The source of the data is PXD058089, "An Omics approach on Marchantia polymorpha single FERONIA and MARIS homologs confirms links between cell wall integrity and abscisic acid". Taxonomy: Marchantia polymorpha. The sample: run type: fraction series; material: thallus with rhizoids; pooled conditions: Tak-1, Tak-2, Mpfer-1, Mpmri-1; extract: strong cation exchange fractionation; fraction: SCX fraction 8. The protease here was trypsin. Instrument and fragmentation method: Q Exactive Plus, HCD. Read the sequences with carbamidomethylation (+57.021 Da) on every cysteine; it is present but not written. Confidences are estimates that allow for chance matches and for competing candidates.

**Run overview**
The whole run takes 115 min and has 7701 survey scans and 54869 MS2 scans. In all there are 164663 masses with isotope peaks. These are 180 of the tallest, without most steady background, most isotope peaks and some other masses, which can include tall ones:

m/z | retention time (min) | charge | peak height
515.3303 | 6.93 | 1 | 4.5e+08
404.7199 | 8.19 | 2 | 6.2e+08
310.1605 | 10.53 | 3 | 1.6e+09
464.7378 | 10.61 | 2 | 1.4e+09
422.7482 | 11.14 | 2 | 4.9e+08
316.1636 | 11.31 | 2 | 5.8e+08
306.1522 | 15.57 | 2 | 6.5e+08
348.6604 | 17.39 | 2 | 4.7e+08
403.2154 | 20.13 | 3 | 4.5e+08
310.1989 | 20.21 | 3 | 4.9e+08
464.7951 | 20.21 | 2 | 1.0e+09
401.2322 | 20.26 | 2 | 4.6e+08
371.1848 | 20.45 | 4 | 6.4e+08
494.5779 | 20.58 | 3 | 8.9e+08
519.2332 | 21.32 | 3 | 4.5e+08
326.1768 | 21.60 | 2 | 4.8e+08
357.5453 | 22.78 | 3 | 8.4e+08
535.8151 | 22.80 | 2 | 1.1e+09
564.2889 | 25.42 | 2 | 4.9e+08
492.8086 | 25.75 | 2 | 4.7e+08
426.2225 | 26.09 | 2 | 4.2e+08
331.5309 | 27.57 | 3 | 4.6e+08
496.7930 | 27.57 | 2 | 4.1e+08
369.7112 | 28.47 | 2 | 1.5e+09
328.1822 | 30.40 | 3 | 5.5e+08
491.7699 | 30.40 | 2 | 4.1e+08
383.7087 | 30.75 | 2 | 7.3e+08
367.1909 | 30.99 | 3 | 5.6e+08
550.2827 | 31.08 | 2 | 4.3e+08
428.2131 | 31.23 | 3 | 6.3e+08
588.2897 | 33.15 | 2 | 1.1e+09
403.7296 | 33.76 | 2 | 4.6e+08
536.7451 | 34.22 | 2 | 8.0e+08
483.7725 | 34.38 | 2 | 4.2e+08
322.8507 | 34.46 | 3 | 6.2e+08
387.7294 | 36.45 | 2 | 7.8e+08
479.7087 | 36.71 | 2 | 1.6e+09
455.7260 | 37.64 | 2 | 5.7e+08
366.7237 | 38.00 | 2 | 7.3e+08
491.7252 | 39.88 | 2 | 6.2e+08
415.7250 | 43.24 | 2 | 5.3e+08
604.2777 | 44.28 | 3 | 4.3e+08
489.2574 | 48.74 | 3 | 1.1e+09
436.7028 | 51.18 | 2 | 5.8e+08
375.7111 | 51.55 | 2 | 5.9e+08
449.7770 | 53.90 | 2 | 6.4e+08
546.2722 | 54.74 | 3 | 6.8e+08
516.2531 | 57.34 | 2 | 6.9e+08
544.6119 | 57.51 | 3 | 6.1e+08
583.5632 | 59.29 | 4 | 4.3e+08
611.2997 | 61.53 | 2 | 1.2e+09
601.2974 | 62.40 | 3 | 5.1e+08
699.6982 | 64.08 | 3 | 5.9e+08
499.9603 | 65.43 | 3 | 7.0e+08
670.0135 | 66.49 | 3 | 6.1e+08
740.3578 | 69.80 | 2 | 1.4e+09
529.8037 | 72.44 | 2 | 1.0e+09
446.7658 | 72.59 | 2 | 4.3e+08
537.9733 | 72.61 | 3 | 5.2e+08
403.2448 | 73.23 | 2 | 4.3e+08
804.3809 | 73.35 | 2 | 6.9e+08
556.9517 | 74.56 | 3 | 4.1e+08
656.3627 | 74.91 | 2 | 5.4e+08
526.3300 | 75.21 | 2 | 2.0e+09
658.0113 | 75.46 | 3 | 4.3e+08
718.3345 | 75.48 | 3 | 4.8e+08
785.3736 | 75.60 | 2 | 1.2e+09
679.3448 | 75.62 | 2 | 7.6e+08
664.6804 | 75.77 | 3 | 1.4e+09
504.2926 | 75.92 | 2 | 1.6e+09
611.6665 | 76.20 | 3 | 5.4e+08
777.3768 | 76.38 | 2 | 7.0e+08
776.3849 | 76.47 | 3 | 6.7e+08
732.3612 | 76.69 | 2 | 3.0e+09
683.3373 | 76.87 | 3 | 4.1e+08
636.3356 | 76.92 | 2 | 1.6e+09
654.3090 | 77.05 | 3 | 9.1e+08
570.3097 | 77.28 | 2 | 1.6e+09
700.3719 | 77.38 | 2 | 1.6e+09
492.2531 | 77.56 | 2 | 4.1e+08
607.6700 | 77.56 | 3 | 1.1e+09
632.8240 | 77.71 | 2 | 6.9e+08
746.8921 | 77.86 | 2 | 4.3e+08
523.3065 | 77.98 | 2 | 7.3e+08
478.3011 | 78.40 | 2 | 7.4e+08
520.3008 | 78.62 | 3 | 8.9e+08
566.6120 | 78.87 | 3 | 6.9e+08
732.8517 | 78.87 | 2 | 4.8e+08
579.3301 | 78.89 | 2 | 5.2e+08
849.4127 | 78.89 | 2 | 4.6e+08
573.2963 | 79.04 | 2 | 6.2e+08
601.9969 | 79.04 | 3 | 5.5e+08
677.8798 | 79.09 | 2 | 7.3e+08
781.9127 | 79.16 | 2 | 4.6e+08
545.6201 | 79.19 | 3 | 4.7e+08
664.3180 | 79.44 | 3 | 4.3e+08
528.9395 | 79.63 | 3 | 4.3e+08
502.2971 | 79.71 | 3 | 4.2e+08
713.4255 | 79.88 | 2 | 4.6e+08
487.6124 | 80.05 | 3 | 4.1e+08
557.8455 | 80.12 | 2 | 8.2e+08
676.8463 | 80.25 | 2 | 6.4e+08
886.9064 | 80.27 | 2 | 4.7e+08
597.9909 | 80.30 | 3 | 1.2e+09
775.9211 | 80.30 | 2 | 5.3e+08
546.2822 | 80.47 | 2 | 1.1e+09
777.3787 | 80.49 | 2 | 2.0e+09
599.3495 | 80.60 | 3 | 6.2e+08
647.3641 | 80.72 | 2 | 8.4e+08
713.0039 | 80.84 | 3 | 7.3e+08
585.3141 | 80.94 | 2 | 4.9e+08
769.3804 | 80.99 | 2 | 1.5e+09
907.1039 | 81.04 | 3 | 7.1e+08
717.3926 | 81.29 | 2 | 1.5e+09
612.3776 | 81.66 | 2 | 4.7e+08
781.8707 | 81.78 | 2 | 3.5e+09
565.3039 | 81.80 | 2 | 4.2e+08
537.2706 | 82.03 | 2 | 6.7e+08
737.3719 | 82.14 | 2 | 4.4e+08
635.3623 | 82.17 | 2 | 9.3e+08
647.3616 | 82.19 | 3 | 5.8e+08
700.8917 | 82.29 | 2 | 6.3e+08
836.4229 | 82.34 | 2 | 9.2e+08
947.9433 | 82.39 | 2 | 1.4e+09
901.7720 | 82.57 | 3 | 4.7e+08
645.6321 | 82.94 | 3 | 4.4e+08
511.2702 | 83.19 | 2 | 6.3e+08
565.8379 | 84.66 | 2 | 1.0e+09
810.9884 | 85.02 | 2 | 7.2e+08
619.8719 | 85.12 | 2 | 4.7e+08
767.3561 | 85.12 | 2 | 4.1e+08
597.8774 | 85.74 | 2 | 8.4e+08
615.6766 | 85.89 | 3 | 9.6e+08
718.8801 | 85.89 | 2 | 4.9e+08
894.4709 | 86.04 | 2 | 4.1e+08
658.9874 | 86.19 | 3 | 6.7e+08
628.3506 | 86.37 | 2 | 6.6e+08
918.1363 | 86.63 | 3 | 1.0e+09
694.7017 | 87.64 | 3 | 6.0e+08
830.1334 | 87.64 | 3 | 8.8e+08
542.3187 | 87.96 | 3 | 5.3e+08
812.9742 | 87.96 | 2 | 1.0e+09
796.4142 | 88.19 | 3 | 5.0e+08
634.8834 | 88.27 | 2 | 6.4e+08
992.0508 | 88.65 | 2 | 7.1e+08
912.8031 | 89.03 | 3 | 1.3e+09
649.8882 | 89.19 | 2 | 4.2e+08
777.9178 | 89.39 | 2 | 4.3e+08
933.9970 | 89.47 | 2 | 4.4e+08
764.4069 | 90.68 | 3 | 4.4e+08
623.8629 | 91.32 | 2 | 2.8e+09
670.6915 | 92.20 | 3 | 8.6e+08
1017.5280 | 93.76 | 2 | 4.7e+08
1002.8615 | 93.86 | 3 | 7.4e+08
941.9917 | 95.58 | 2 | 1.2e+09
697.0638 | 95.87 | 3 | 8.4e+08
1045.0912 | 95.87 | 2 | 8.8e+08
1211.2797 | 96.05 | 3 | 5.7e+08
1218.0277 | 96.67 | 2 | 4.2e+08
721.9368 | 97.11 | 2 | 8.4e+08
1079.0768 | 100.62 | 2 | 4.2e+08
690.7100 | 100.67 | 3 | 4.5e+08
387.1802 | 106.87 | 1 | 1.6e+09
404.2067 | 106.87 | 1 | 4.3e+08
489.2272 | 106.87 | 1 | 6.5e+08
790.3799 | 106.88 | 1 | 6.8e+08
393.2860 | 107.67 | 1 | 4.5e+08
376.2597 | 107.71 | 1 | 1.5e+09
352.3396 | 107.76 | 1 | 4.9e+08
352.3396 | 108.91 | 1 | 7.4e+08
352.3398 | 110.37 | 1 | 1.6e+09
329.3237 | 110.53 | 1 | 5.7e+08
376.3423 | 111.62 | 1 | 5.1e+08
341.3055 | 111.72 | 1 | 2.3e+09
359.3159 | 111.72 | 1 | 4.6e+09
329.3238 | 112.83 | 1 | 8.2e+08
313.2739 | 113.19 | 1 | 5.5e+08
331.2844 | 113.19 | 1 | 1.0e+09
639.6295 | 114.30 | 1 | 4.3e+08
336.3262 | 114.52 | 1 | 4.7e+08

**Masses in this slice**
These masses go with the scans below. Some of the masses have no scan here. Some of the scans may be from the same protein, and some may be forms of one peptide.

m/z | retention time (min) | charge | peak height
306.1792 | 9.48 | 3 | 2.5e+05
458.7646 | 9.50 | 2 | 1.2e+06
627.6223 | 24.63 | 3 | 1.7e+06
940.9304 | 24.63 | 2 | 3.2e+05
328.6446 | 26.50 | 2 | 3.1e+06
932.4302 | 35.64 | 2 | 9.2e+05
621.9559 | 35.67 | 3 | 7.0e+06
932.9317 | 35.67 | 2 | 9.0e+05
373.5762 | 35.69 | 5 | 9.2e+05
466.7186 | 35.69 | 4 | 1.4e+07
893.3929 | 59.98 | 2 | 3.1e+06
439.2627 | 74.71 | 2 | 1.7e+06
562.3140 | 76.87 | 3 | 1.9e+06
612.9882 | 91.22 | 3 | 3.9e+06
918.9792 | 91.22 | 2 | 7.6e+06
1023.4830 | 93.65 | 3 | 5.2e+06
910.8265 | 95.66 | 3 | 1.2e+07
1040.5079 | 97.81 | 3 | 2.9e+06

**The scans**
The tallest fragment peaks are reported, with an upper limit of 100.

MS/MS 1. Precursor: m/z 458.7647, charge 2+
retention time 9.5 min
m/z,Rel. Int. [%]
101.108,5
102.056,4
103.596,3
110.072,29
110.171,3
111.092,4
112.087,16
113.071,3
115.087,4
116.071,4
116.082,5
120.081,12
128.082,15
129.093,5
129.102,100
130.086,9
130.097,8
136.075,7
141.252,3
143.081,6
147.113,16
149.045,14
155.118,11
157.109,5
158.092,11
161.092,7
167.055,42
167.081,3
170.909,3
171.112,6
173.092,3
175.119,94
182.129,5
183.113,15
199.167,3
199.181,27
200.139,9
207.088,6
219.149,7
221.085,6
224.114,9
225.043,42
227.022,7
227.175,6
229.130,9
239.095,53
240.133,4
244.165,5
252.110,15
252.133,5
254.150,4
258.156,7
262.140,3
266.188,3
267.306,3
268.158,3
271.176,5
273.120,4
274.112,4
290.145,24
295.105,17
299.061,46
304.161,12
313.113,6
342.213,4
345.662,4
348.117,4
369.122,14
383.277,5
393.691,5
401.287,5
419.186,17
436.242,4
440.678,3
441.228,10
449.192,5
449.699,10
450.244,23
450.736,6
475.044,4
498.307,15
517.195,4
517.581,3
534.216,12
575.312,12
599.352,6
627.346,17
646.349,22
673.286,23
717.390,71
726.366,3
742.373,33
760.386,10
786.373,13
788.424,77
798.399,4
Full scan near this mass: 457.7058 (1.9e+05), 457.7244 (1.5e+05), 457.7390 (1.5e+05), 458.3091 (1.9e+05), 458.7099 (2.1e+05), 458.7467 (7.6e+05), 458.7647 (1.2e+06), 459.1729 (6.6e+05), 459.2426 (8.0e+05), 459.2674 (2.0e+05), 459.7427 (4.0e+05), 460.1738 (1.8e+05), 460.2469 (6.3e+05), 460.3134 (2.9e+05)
Peak annotations: y1 +R at 175.119; y5 at 575.312; y6 +A at 646.349; y7 +A at 717.390; y8 +A at 788.424; b2 +KA at 200.139; b3 +A at 271.176; b4 +A at 342.213; y1-H2O at 157.109; y1-NH3 at 158.092; y2-NH3 at 229.130; b2-H2O at 182.129; b2-NH3 at 183.113; b3-NH3 at 254.150; a1 at 101.108; immonium R-NH3 at 112.087
Best candidate: KAAADTLAR, 99%
Further peaks fit a co-eluting peptide: LIRDEDR [z=2] - b2 at 227.175; y2 at 290.145; b3 at 383.277; y3 at 419.186; y4 at 534.216; b5 at 627.346; b6 at 742.373

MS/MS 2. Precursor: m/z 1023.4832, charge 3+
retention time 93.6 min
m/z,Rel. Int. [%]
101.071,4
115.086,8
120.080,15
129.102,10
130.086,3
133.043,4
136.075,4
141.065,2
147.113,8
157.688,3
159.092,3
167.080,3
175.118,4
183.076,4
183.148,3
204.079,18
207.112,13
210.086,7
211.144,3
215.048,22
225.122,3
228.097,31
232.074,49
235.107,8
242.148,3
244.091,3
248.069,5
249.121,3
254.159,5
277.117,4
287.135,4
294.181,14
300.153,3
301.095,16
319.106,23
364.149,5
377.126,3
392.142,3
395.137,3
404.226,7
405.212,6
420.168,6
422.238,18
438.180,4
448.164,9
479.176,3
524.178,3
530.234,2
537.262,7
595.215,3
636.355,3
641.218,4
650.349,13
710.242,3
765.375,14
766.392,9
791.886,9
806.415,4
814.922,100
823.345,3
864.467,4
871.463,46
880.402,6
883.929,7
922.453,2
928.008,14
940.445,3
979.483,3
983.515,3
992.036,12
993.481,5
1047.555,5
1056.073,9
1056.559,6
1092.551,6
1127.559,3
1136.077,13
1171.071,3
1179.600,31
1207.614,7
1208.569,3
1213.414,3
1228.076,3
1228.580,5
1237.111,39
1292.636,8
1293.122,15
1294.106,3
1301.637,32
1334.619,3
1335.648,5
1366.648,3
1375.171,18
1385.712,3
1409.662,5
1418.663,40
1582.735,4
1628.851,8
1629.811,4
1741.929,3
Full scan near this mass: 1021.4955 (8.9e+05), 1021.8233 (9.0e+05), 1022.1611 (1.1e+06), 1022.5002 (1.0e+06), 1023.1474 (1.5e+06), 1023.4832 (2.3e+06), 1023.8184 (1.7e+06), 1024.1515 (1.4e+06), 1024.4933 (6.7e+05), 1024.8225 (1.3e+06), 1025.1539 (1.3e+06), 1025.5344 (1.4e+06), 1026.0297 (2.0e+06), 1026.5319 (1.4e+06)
Peak annotations: y1 +K at 147.113; y2 +F at 294.181; y3 +Q at 422.238; y4 +D at 537.262; y5 +L at 650.349; y6 +D at 765.375; y7 +D at 880.402; y8 +I at 993.481; y9 +V at 1092.551; y12(2+) +RPW at 766.392; y13 +P at 1628.851; y13(2+) at 814.922; y14 +L at 1741.929; y14(2+) at 871.463; y15(2+) +L at 928.008; y16(2+) +Q at 992.036; y17(2+) +Q at 1056.073; y18(2+) +C at 1136.077; y19(2+) +S at 1179.600; y20(2+) +D at 1237.111; y21(2+) +E at 1301.637; y22(2+) +F at 1375.171; y23(2+) +S at 1418.663; b2 +AC at 232.074; b3 +S at 319.106; b5 +FE at 595.215; b6 +D at 710.242; b10 at 1213.414; y1-H2O at 129.102; y1-NH3 at 130.086; y3-H2O at 404.226; y3-NH3 at 405.212; y13-NH3(2+) at 806.415; y16-NH3(2+) at 983.515; y17-NH3(2+) at 1047.555; y18-NH3(2+) at 1127.559; y19-NH3(2+) at 1171.071; y20-NH3(2+) at 1228.580; y21-H2O(2+) at 1292.636; y21-NH3(2+) at 1293.122; y22-NH3(2+) at 1366.648; y23-H2O(2+) at 1409.662; b3-H2O at 301.095; b4-H2O at 448.164; a2 at 204.079; int LP-CO at 183.148; int SF-CO at 207.112; int LP at 211.144; int SF at 235.107; int QL at 242.148; int DQ at 244.091; int CS at 248.069; int FE-CO at 249.121; int PR at 254.159; int FE at 277.117; int SFE at 364.149; int CSF-H2O at 377.126; int FED at 392.142; int CSF at 395.137; int SFED at 479.176; int CSFE at 524.178; int CQQL at 530.234; int PRPWV at 636.355; immonium Q at 101.071; immonium F at 120.080; immonium C(cam) at 133.043; immonium W at 159.092
Best candidate: ACSFEDSCQQLLPRPWVIDDLDQFK with an M+1 precursor, 99%

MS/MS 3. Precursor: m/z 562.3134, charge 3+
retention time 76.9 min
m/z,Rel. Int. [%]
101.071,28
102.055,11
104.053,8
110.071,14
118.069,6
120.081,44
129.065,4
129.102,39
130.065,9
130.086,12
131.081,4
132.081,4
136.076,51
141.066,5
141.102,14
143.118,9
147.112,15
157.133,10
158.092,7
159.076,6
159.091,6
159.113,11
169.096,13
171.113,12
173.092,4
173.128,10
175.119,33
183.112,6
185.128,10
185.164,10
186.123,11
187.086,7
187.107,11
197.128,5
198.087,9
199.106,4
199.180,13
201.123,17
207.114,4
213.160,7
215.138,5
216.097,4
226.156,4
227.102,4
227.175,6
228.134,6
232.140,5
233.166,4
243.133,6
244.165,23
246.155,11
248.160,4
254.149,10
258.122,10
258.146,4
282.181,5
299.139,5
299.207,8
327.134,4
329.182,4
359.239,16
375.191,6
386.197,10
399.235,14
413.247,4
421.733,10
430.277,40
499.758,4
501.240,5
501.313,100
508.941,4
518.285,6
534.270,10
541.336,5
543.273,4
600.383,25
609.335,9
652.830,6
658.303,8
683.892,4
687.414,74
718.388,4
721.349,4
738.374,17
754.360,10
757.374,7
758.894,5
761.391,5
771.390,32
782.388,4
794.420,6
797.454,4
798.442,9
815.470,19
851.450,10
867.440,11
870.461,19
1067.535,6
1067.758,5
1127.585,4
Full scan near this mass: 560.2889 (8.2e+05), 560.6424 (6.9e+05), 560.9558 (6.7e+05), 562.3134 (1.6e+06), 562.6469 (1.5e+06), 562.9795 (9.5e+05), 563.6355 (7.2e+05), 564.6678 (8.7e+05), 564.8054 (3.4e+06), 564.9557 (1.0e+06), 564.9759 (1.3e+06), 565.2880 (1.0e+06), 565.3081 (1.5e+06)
Peak annotations: y1 +R at 175.119; y2 +A at 246.155; y3 +I at 359.239; y4 +A at 430.277; y5 +A at 501.313; y6 +V at 600.383; y7 +S at 687.414; y8 +Q at 815.470; b2 +IG at 171.113; b3 +K at 299.207; b5 +LE at 541.336; b7 +DD at 771.390; b7(2+) at 386.197; b8 +V at 870.461; b9(2+) +Q at 499.758; b10(2+) +S at 543.273; y1-NH3 at 158.092; y4-NH3 at 413.247; y8-H2O at 797.454; y8-NH3 at 798.442; y8-H2O(2+) at 399.235; b3-NH3 at 282.181; b3-H2O(2+) at 141.102; b7-NH3 at 754.360; b10-H2O at 1067.535; b10-H2O(2+) at 534.270; a2 at 143.118; int AI-CO at 157.133; int SV-CO at 159.113; int SV-H2O at 169.096; int AI at 185.128; int GK at 186.123; int SV at 187.107; int QS-H2O at 198.087; int LE-CO at 215.138; int QS at 216.097; int VQ at 228.134; int LE at 243.133; int SVA at 258.146; int SVAA at 329.182; immonium Q at 101.071; immonium E at 102.055
Best candidate: IGKLEDDVQSVAAIAR, 99%

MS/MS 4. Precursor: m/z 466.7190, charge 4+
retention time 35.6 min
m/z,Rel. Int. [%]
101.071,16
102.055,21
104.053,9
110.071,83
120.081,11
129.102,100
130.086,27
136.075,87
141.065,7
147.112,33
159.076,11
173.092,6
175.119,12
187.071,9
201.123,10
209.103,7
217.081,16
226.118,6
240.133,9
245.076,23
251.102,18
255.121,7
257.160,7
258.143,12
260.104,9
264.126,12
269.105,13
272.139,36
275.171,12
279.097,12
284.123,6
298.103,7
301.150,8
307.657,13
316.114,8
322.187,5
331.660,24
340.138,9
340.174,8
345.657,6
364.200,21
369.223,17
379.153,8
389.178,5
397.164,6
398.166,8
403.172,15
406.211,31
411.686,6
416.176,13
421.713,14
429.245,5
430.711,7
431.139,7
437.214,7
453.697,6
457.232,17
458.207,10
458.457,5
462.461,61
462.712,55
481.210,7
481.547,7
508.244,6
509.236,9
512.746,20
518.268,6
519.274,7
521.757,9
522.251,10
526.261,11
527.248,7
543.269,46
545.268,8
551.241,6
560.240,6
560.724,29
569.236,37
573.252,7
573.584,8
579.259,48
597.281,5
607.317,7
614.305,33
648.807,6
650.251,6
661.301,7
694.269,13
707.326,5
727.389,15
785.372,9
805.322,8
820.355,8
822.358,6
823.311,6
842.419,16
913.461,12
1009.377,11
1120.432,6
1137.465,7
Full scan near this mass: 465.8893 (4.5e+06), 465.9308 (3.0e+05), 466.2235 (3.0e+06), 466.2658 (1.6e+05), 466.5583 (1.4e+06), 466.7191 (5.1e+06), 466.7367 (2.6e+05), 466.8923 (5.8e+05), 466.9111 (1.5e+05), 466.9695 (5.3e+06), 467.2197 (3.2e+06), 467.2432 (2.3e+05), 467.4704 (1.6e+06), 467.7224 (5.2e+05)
Peak annotations: y1 +K at 147.112; y2 +Q at 275.171; y3 +M at 406.211; y4 +H at 543.269; y4(2+) at 272.139; y5 +A at 614.305; y5(2+) at 307.657; y6 +L at 727.389; y6(2+) at 364.200; y7 +D at 842.419; y7(2+) at 421.713; y8 +A at 913.461; y8(2+) at 457.232; y9(2+) +E at 521.757; y10(2+) +D at 579.259; b3 +KGD at 301.150; b4 +K at 429.245; b6 +DY at 707.326; b7 +D at 822.358; b7(2+) at 411.686; b10 +EAD at 1137.465; b10(2+) at 569.236; b12(2+) +LA at 661.301; b15(3+) +HMQ at 573.252; y1-H2O at 129.102; y1-NH3 at 130.086; y2-H2O at 257.160; y2-NH3 at 258.143; y3-NH3 at 389.178; y5-NH3 at 597.281; y9-H2O(2+) at 512.746; b3-NH3 at 284.123; b5-H2O at 526.261; b5-NH3 at 527.248; b5-NH3(2+) at 264.126; b6-NH3(2+) at 345.657; b7-NH3(2+) at 403.172; b10-NH3 at 1120.432; b10-NH3(2+) at 560.724; p-NH3(4+) at 462.461; int AD-CO at 159.076; int AD at 187.071; int AH at 209.103; int DE-CO at 217.081; int DE at 245.076; int DY-CO at 251.102; int MQ at 260.104; int HM at 269.105; int DY at 279.097; int DEA-H2O at 298.103; int DEA at 316.114; int LAH at 322.187; int HMQ at 397.164; int GDKD at 416.176; int DEAD at 431.139; int DLAH at 437.214; immonium Q at 101.071; immonium E at 102.055; immonium M at 104.053; immonium H at 110.071; immonium Y at 136.075; p-NH3(4+) M+1 at 462.712; b15(3+) M+1 at 573.584
Best candidate: KGDKDYDEADLAHMQK, 99%

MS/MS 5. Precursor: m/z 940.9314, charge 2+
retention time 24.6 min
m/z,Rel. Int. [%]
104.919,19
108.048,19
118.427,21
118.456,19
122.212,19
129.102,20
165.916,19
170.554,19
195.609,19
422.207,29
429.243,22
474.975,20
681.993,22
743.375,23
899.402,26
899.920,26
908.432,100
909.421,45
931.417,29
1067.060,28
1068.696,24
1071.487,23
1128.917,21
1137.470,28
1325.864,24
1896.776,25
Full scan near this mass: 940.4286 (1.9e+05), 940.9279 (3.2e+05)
Peak annotations: y3 +M[+15.9949]QK at 422.207; y6 +LAH at 743.375; b4 at 429.243; b10 at 1137.470; y1-H2O at 129.102; p-CH4SO(2+) at 908.432; p-H2O(2+) at 931.417
Best candidate: KGDKDYDEADLAHM[+15.9949]QK with an M+1 precursor, 60%

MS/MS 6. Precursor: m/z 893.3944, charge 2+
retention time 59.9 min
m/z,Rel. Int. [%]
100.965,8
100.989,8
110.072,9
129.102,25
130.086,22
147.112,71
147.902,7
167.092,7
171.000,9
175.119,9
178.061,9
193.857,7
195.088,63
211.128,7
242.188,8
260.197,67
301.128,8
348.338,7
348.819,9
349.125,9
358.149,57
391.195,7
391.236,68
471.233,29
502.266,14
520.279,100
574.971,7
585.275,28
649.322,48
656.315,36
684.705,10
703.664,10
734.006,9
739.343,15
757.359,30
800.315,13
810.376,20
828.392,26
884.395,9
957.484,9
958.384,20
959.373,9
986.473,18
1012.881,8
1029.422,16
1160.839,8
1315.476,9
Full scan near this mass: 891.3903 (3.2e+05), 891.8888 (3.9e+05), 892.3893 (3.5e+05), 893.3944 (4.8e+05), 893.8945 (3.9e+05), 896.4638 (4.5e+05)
Peak annotations: -
Best candidate: none found

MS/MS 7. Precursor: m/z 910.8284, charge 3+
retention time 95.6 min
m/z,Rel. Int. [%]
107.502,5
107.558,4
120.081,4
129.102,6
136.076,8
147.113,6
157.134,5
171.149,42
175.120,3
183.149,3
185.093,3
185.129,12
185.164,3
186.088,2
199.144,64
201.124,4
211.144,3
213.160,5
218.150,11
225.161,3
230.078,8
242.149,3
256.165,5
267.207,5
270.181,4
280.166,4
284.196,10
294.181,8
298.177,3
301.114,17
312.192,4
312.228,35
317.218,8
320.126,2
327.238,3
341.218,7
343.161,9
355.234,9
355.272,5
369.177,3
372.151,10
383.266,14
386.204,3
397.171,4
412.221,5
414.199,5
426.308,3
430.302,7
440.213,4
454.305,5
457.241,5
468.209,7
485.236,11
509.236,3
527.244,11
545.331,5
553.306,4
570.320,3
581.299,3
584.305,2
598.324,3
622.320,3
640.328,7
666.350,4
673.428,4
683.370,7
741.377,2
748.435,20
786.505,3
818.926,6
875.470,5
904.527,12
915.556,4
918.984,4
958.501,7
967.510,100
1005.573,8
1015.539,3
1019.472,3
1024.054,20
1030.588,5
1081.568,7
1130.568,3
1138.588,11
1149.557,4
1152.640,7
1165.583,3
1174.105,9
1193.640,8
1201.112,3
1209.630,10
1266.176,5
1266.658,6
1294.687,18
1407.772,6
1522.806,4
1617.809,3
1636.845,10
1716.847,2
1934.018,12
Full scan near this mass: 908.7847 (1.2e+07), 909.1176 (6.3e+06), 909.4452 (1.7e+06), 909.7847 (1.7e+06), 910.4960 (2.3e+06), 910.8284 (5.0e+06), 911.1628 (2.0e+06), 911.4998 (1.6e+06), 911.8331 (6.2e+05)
Peak annotations: y1 +K at 147.113; y2 +A at 218.150; y3 +V at 317.218; y4 +I at 430.302; y5 +D at 545.331; y6 +K at 673.428; y7 +L at 786.505; y8 +E at 915.556; y9 +D at 1030.588; y10 +Y at 1193.640; y11 +T at 1294.687; y12 +I at 1407.772; y13 +D at 1522.806; y14 +N at 1636.845; y14(2+) at 818.926; y15(2+) +I at 875.470; y16(2+) +S at 918.984; y17 +P at 1934.018; y17(2+) at 967.510; y18(2+) +L at 1024.054; y19(2+) +D at 1081.568; y20(2+) +N at 1138.588; y21(2+) +A at 1174.105; y22(2+) +A at 1209.630; y23(2+) +L at 1266.176; b2 +VV at 199.144; b3 +L at 312.228; b4 +A at 383.266; b5 +A at 454.305; b7 +ND at 683.370; y1-H2O at 129.102; y2-NH3 at 201.124; y17-H2O(2+) at 958.501; y18-NH3(2+) at 1015.539; y21-NH3(2+) at 1165.583; y22-NH3(2+) at 1201.112; b7-NH3 at 666.350; a2 at 171.149; a4 at 355.272; a5 at 426.308; int LA-CO at 157.134; int LP-CO at 183.149; int PS at 185.093; int LA at 185.129; int VL-CO at 185.164; int AN at 186.088; int LP at 211.144; int VL at 213.160; int ND at 230.078; int LAA at 256.165; int LPS-H2O at 280.166; int VLA at 284.196; int LPS at 298.177; int AND at 301.114; int NDL at 343.161; int VLAA at 355.234; int AAND at 372.151; int PSIN at 412.221; int ANDL at 414.199; int NDLP at 440.213; int PSIND at 527.244; int PSINDI at 640.328; immonium Y at 136.076
Best candidate: VVLAANDLPSINDITYDELKDIVAK with an M+1 precursor, 99%

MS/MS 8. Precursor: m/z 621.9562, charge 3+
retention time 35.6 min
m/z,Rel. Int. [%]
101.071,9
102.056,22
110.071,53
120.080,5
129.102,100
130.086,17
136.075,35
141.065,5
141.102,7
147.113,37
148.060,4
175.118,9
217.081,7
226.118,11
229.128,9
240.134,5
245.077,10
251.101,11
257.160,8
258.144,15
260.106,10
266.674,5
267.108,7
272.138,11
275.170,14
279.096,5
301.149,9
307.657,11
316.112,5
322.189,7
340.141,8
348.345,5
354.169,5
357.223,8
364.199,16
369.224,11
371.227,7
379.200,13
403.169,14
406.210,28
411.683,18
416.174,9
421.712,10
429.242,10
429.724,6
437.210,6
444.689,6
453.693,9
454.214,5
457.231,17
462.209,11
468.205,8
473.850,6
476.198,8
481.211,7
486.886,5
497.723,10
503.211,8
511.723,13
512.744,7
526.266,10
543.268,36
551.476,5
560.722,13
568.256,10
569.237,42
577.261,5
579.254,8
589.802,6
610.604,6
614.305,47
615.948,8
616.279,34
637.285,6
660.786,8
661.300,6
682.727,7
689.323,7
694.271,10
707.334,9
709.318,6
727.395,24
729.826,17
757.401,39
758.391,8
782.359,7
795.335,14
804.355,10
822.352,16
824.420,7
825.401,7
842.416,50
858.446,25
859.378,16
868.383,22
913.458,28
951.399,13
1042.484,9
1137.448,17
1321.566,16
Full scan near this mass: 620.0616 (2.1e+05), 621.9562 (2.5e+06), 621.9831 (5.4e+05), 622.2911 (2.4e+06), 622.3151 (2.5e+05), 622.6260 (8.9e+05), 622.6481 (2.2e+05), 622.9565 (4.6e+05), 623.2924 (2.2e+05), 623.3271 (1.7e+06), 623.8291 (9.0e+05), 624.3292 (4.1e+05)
The same neutral mass as scan 4, in a different charge state and at about the same time. Shared peaks include that scan's y5, y5(2+), y6, y6(2+), y7, y7(2+), y8 and y8(2+).
Peak annotations: y1 +K at 147.113; y2 +Q at 275.170; y3 +M at 406.210; y4 +H at 543.268; y4(2+) at 272.138; y5 +A at 614.305; y5(2+) at 307.657; y6 +L at 727.395; y6(2+) at 364.199; y7 +D at 842.416; y7(2+) at 421.712; y8 +A at 913.458; y8(2+) at 457.231; y9 +E at 1042.484; y11(2+) +YD at 660.786; y13(2+) +KD at 782.359; y15(2+) +GD at 868.383; y15(3+) at 579.254; b3 +KGD at 301.149; b4 +K at 429.242; b6 +DY at 707.334; b6(2+) at 354.169; b7 +D at 822.352; b7(2+) at 411.683; b8 +E at 951.399; b8(2+) at 476.198; b9(2+) +A at 511.723; b10 +D at 1137.448; b10(2+) at 569.237; b12 +LA at 1321.566; b12(2+) at 661.300; b13(2+) +H at 729.826; b14(2+) +M at 795.335; b15(2+) +Q at 859.378; y1-H2O at 129.102; y1-NH3 at 130.086; y2-H2O at 257.160; y2-NH3 at 258.144; y7-NH3 at 825.401; y9-H2O(2+) at 512.744; b5-H2O at 526.266; b6-H2O at 689.323; b7-H2O at 804.355; b7-NH3(2+) at 403.169; b9-NH3(2+) at 503.211; b10-NH3(2+) at 560.722; p-H2O(3+) at 615.948; p-NH3(3+) at 616.279; int DE-CO at 217.081; int DE at 245.077; int DY-CO at 251.101; int MQ at 260.106; int DY at 279.096; int DEA at 316.112; int AHM at 340.141; int GDKD at 416.174; int DLAH at 437.210; immonium Q at 101.071; immonium E at 102.056; immonium H at 110.071; immonium Y at 136.075
Best candidate: KGDKDYDEADLAHMQK, 99%

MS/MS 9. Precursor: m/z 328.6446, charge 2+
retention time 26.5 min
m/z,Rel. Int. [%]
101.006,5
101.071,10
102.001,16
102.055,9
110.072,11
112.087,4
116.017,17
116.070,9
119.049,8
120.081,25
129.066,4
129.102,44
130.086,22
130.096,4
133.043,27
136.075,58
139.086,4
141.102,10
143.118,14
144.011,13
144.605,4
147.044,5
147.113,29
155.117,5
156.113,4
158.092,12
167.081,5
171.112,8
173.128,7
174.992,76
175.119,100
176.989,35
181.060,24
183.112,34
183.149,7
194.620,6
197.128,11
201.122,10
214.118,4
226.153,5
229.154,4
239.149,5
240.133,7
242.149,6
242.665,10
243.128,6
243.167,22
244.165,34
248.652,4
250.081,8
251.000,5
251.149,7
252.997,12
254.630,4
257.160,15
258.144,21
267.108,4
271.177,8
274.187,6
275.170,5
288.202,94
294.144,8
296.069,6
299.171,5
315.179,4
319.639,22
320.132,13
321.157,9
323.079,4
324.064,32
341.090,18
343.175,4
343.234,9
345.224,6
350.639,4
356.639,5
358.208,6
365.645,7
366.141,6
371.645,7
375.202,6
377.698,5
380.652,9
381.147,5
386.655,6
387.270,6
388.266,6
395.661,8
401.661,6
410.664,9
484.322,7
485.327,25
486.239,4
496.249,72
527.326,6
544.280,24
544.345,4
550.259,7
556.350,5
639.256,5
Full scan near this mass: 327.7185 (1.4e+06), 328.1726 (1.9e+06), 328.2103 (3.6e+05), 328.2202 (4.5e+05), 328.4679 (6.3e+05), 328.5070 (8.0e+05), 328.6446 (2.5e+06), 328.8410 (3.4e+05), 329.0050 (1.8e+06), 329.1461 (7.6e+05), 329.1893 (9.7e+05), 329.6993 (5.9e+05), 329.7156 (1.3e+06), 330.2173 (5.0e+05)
Peak annotations: -
Best candidate: not identified

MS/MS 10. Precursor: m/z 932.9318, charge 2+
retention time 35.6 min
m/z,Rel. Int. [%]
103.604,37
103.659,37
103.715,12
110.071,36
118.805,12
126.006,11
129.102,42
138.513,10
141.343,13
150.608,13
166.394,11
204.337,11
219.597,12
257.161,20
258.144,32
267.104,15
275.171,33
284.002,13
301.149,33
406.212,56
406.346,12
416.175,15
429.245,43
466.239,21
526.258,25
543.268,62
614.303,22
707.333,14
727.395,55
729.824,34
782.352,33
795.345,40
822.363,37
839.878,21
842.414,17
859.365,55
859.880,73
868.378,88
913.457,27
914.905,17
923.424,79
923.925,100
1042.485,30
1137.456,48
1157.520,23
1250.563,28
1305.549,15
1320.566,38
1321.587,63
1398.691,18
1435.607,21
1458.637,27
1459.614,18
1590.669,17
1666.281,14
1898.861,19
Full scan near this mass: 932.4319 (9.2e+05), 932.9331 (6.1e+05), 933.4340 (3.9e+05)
Peak annotations: y2 +QK at 275.171; y3 +M at 406.212; y4 +H at 543.268; y5 +A at 614.303; y6 +L at 727.395; y7 +D at 842.414; y8 +A at 913.457; y9 +E at 1042.485; y10 +D at 1157.520; y11 +Y at 1320.566; y12 +D at 1435.607; y13(2+) +K at 782.352; y14(2+) +D at 839.878; y15(2+) +G at 868.378; b3 +KGD at 301.149; b4 +K at 429.245; b6 +DY at 707.333; b7 +D at 822.363; b10 +EAD at 1137.456; b11 +L at 1250.563; b12 +A at 1321.587; b13 +H at 1458.637; b13(2+) at 729.824; b14(2+) +M at 795.345; b15(2+) +Q at 859.365; y1-H2O at 129.102; y2-H2O at 257.161; y2-NH3 at 258.144; y15-NH3(2+) at 859.880; b5-H2O at 526.258; p-H2O(2+) at 923.424; p-NH3(2+) at 923.925; int GDKD at 416.175; immonium H at 110.071
Best candidate: KGDKDYDEADLAHMQK with an M+1 precursor, 99%

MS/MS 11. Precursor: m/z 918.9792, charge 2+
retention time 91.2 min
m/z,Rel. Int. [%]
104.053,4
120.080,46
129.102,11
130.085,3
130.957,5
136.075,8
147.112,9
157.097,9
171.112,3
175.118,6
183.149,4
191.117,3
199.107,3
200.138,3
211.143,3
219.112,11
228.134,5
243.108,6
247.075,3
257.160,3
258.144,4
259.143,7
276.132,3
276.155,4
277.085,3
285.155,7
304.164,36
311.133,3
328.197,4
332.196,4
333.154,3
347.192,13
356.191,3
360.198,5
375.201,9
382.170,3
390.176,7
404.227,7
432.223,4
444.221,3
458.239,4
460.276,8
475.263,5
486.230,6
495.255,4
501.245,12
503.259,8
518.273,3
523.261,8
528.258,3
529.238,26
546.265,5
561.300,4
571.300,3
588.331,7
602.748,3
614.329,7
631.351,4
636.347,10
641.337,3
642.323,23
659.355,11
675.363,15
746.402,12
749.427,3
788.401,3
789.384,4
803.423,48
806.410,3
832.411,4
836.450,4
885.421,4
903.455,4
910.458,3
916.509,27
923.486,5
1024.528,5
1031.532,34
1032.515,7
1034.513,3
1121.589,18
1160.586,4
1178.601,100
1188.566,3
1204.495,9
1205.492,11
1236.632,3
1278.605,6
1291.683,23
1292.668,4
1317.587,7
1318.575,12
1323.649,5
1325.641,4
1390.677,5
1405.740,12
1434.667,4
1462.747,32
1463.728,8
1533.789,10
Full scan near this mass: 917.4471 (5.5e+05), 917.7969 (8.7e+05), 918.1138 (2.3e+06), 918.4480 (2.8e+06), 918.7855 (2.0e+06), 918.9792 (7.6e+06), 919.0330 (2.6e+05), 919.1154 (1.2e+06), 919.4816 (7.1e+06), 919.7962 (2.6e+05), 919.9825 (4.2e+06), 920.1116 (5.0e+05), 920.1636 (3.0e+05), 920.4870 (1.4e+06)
Peak annotations: y1 +K at 147.112; y2 +E at 276.155; y3 +A at 347.192; y4 +L at 460.276; y5 +Q at 588.331; y6 +S at 675.363; y7 +A at 746.402; y8 +G at 803.423; y9 +L at 916.509; y10 +D at 1031.532; y11 +F at 1178.601; y12 +I at 1291.683; y13 +N at 1405.740; y14 +G at 1462.747; y15 +A at 1533.789; b2 +GV at 157.097; b3 +F at 304.164; b4 +A at 375.201; b5 +G at 432.223; b6 +N at 546.265; b7 +I at 659.355; b8 +F at 806.410; b10 +DL at 1034.513; y1-NH3 at 130.085; y2-H2O at 258.144; y5-NH3 at 571.300; y11-H2O at 1160.586; y16-NH3(2+) at 832.411; b6-H2O at 528.258; b6-NH3 at 529.238; b7-H2O at 641.337; b7-NH3 at 642.323; b8-H2O at 788.401; b8-NH3 at 789.384; a2 at 129.102; a5 at 404.227; a6 at 518.273; a7 at 631.351; p-NH3(2+) at 910.458; int LG at 171.112; int FA-CO at 191.117; int NI-CO at 200.138; int FA at 219.112; int NI at 228.134; int AGN at 243.108; int FAG at 276.132; int GNI at 285.155; int AGNI at 356.191; int FAGN at 390.176; immonium F at 120.080
Best candidate: GVFAGNIFDLGASQLAEK, 99%

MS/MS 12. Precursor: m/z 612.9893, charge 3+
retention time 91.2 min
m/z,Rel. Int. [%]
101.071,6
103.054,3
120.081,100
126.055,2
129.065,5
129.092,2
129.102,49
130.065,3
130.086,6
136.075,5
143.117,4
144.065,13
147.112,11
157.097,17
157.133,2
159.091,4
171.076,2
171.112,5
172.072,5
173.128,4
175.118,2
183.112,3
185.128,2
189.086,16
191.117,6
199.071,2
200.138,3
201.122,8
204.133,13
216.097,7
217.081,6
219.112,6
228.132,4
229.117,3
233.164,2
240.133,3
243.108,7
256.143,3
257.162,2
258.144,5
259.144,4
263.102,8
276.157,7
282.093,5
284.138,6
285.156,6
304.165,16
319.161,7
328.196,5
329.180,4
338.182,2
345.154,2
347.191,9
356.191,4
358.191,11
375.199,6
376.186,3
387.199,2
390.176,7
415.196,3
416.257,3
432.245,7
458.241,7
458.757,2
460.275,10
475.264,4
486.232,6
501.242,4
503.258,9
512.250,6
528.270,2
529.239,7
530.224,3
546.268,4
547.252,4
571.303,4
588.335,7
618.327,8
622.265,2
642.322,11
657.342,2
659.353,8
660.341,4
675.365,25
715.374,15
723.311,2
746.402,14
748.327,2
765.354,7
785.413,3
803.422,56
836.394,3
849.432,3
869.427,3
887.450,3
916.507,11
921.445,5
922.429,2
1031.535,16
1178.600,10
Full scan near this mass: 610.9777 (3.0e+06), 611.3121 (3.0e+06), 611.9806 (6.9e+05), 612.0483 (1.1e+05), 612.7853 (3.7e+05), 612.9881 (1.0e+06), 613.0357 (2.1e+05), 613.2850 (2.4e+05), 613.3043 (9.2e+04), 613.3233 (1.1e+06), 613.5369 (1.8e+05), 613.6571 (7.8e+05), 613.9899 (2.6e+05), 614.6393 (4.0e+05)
Same neutral mass as scan 11, at another charge and at about the same time. Shared peaks include that scan's y4, y5, y6, y7, y8, y9, y10 and y11.
Peak annotations: y1 +K at 147.112; y2 +E at 276.157; y3 +A at 347.191; y4 +L at 460.275; y5 +Q at 588.335; y6 +S at 675.365; y6(2+) at 338.182; y7 +A at 746.402; y8 +G at 803.422; y9 +L at 916.507; y9(2+) at 458.757; y10 +D at 1031.535; y11 +F at 1178.600; b2 +GV at 157.097; b3 +F at 304.165; b4 +A at 375.199; b6 +GN at 546.268; b7 +I at 659.353; b9 +FD at 921.445; y1-NH3 at 130.086; y2-H2O at 258.144; y3-H2O at 329.180; y5-NH3 at 571.303; y8-H2O at 785.413; b6-NH3 at 529.239; b7-NH3 at 642.322; a2 at 129.102; int AG at 129.065; int LG-CO at 143.117; int LA-CO at 157.133; int LG at 171.112; int GN at 172.072; int LA at 185.128; int FA-CO at 191.117; int NI-CO at 200.138; int DL-CO at 201.122; int SQ at 216.097; int FA at 219.112; int NI at 228.132; int DL at 229.117; int AGN at 243.108; int FD at 263.102; int GNI at 285.156; int AGNI at 356.191; int IFD at 376.186; int FAGN at 390.176; immonium Q at 101.071; immonium F at 120.081
Best candidate: GVFAGNIFDLGASQLAEK, 99%

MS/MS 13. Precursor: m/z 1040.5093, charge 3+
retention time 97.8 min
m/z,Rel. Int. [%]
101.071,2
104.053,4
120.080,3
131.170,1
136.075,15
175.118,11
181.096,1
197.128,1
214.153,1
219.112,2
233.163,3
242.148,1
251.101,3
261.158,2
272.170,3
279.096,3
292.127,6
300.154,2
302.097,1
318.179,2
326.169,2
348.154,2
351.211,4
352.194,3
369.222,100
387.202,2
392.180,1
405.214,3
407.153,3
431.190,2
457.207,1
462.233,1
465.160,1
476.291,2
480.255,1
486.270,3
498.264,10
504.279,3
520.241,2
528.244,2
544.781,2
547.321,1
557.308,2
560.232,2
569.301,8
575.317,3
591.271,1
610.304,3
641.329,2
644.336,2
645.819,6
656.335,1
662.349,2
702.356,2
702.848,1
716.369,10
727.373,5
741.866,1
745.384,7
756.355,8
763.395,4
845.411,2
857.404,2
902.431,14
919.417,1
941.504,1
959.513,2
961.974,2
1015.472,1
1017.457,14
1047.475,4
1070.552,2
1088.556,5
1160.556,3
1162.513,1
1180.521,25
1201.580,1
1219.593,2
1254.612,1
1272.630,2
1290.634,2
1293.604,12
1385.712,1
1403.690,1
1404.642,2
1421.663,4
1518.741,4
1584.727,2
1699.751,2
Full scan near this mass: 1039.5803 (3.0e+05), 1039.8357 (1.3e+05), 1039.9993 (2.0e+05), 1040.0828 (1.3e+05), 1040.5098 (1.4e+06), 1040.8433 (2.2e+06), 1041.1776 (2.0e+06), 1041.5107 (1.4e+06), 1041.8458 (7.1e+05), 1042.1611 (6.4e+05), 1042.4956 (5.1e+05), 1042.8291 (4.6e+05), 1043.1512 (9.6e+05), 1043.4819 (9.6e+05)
Peak annotations: -
Best candidate: unassigned

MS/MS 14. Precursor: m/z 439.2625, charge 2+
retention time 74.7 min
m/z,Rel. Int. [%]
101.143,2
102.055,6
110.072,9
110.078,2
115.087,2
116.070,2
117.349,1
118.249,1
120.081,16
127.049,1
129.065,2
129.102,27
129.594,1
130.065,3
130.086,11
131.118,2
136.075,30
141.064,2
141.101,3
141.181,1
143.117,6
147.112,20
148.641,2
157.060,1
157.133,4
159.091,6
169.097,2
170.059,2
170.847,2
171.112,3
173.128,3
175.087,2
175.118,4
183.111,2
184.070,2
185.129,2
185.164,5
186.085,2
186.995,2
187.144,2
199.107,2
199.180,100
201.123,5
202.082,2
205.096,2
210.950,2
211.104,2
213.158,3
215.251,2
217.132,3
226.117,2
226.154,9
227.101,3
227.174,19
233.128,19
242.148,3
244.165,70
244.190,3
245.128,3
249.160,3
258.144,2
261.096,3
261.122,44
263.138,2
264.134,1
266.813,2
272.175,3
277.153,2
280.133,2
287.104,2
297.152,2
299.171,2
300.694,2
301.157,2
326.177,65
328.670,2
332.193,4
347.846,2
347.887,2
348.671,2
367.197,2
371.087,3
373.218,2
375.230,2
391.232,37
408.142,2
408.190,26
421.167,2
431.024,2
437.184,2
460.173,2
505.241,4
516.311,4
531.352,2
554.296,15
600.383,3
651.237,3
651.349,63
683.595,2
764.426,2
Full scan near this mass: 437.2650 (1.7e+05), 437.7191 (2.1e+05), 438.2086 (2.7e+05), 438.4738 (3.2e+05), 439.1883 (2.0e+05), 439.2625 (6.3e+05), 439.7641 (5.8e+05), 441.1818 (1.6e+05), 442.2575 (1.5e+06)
Peak annotations: y1 +K at 147.112; y2 +P at 244.165; y3 +F at 391.232; y4 +Y at 554.296; y5 +P at 651.349; y5(2+) at 326.177; y6 +L at 764.426; b2 +LL at 227.174; y1-H2O at 129.102; y1-NH3 at 130.086; y2-H2O at 226.154; a2 at 199.180; int FP-CO at 217.132; int PY-CO at 233.128; int FP at 245.128; int PY at 261.122; int PYF at 408.190; int PYFP at 505.241; immonium F at 120.081; immonium Y at 136.075
Best candidate: LLPYFPK, 99%

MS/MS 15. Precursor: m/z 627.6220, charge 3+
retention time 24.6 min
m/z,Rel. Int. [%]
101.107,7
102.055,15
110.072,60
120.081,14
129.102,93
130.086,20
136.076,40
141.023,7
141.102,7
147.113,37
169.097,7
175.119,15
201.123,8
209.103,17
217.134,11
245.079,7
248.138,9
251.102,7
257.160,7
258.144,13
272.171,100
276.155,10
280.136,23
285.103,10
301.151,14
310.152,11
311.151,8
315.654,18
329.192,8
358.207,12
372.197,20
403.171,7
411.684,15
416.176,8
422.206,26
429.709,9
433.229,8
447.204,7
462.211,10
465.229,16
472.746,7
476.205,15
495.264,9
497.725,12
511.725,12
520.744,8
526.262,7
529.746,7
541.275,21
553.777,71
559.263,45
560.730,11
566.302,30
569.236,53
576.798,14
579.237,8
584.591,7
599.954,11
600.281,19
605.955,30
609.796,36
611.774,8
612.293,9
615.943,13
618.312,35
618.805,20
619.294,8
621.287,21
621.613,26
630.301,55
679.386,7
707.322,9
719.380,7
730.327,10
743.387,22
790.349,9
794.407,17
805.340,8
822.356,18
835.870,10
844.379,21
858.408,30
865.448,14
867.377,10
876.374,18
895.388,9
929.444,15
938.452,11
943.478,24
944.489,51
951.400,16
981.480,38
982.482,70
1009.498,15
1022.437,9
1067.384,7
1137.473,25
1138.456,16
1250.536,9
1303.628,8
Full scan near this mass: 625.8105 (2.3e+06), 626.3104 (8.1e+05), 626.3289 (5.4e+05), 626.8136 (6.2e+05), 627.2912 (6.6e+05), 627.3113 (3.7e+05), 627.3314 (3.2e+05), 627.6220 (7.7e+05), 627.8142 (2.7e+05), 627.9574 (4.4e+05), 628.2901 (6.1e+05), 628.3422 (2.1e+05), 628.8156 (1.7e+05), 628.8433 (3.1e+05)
Peak annotations: y1 +K at 147.113; y3 +M[+15.9949]Q at 422.206; y4 +H at 559.263; y4(2+) at 280.136; y5 +A at 630.301; y5(2+) at 315.654; y6 +L at 743.387; y6(2+) at 372.197; y7 +D at 858.408; y7(2+) at 429.709; y8 +A at 929.444; y8(2+) at 465.229; y9(2+) +E at 529.746; y13(2+) at 790.349; y15(2+) +GD at 876.374; y15(3+) at 584.591; b3 +KGD at 301.151; b6 +KDY at 707.322; b7 +D at 822.356; b7(2+) at 411.684; b8 +E at 951.400; b8(2+) at 476.205; b9 +A at 1022.437; b9(2+) at 511.725; b10 +D at 1137.473; b10(2+) at 569.236; b11 +L at 1250.536; b15(2+) at 867.377; y1-H2O at 129.102; y1-NH3 at 130.086; y2-H2O at 257.160; y2-NH3 at 258.144; y3-CH4SO at 358.207; y4-CH4SO at 495.264; y4-CH4SO(2+) at 248.138; y5-CH4SO at 566.302; y6-CH4SO at 679.386; y8-CH4SO at 865.448; y8-CH4SO(2+) at 433.229; y9-H2O(2+) at 520.744; y15-CH4SO(2+) at 844.379; b2-NH3 at 169.097; b5-H2O at 526.262; b7-NH3 at 805.340; b7-NH3(2+) at 403.171; b10-NH3(2+) at 560.730; a1 at 101.107; p-CH4SO(3+) at 605.955; p-H2O(3+) at 621.287; p-NH3(3+) at 621.613; int AH at 209.103; int HM[+15.9949] at 285.103; int GDKD at 416.176; immonium E at 102.055; immonium H at 110.072; immonium Y at 136.076
Best candidate: KGDKDYDEADLAHM[+15.9949]QK with an M+1 precursor, 99%

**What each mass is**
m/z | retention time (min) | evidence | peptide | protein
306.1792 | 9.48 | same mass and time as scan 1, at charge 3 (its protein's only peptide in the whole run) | KAAADTLAR | TOG domain-containing protein (A0AAF6B465) (rests on one peptide)
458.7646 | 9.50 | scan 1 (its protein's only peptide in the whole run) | KAAADTLAR | TOG domain-containing protein (A0AAF6B465) (rests on one peptide)
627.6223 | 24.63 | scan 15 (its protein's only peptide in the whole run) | KGDKDYDEADLAHM[+15.9949]QK with an M+1 precursor | Translation machinery associated TMA7 (A0A176VTQ7) (rests on one peptide)
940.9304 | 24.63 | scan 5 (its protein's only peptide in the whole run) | KGDKDYDEADLAHM[+15.9949]QK with an M+1 precursor (uncertain) | Translation machinery associated TMA7 (A0A176VTQ7), if the peptide is right (rests on one peptide)
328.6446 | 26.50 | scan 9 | unlabelled | -
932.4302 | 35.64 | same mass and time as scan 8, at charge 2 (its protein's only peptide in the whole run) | KGDKDYDEADLAHMQK | Translation machinery associated TMA7 (A0A176VTQ7) (rests on one peptide)
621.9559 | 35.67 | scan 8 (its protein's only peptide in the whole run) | KGDKDYDEADLAHMQK | Translation machinery associated TMA7 (A0A176VTQ7) (rests on one peptide)
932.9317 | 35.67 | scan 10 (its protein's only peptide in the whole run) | KGDKDYDEADLAHMQK with an M+1 precursor | Translation machinery associated TMA7 (A0A176VTQ7) (rests on one peptide)
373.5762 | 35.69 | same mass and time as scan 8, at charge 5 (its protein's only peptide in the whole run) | KGDKDYDEADLAHMQK | Translation machinery associated TMA7 (A0A176VTQ7) (rests on one peptide)
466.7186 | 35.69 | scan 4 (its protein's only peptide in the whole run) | KGDKDYDEADLAHMQK | Translation machinery associated TMA7 (A0A176VTQ7) (rests on one peptide)
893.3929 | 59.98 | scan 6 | unlabelled | -
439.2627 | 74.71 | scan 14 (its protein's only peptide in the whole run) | LLPYFPK | Uncharacterized protein (A0A176WIQ6) (rests on one peptide)
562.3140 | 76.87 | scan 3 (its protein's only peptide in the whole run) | IGKLEDDVQSVAAIAR | Uncharacterized protein (A0A176VVK0) (rests on one peptide)
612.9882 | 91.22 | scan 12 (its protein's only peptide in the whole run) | GVFAGNIFDLGASQLAEK | Damage-control phosphatase ARMT1-like metal-binding domain-containing protein (A0A2R6XDQ8) (rests on one peptide)
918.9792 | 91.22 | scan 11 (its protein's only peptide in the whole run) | GVFAGNIFDLGASQLAEK | Damage-control phosphatase ARMT1-like metal-binding domain-containing protein (A0A2R6XDQ8) (rests on one peptide)
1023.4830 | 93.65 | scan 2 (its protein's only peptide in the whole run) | ACSFEDSCQQLLPRPWVIDDLDQFK with an M+1 precursor | Damage-control phosphatase ARMT1-like metal-binding domain-containing protein (A0A2R6XDQ8) (rests on one peptide)
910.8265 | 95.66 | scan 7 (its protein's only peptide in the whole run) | VVLAANDLPSINDITYDELKDIVAK with an M+1 precursor | Damage-control phosphatase ARMT1-like metal-binding domain-containing protein (A0A2R6XDQ8) (rests on one peptide)
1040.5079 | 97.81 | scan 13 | unlabelled | -

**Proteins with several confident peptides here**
- Scans 2, 7, 11 and 12: 3 peptides of Damage-control phosphatase ARMT1-like metal-binding domain-containing protein (MARPO_0021s0096, A0A2R6XDQ8). These scans cover residues 157-174, 179-203 and 243-267 of its 368 residues.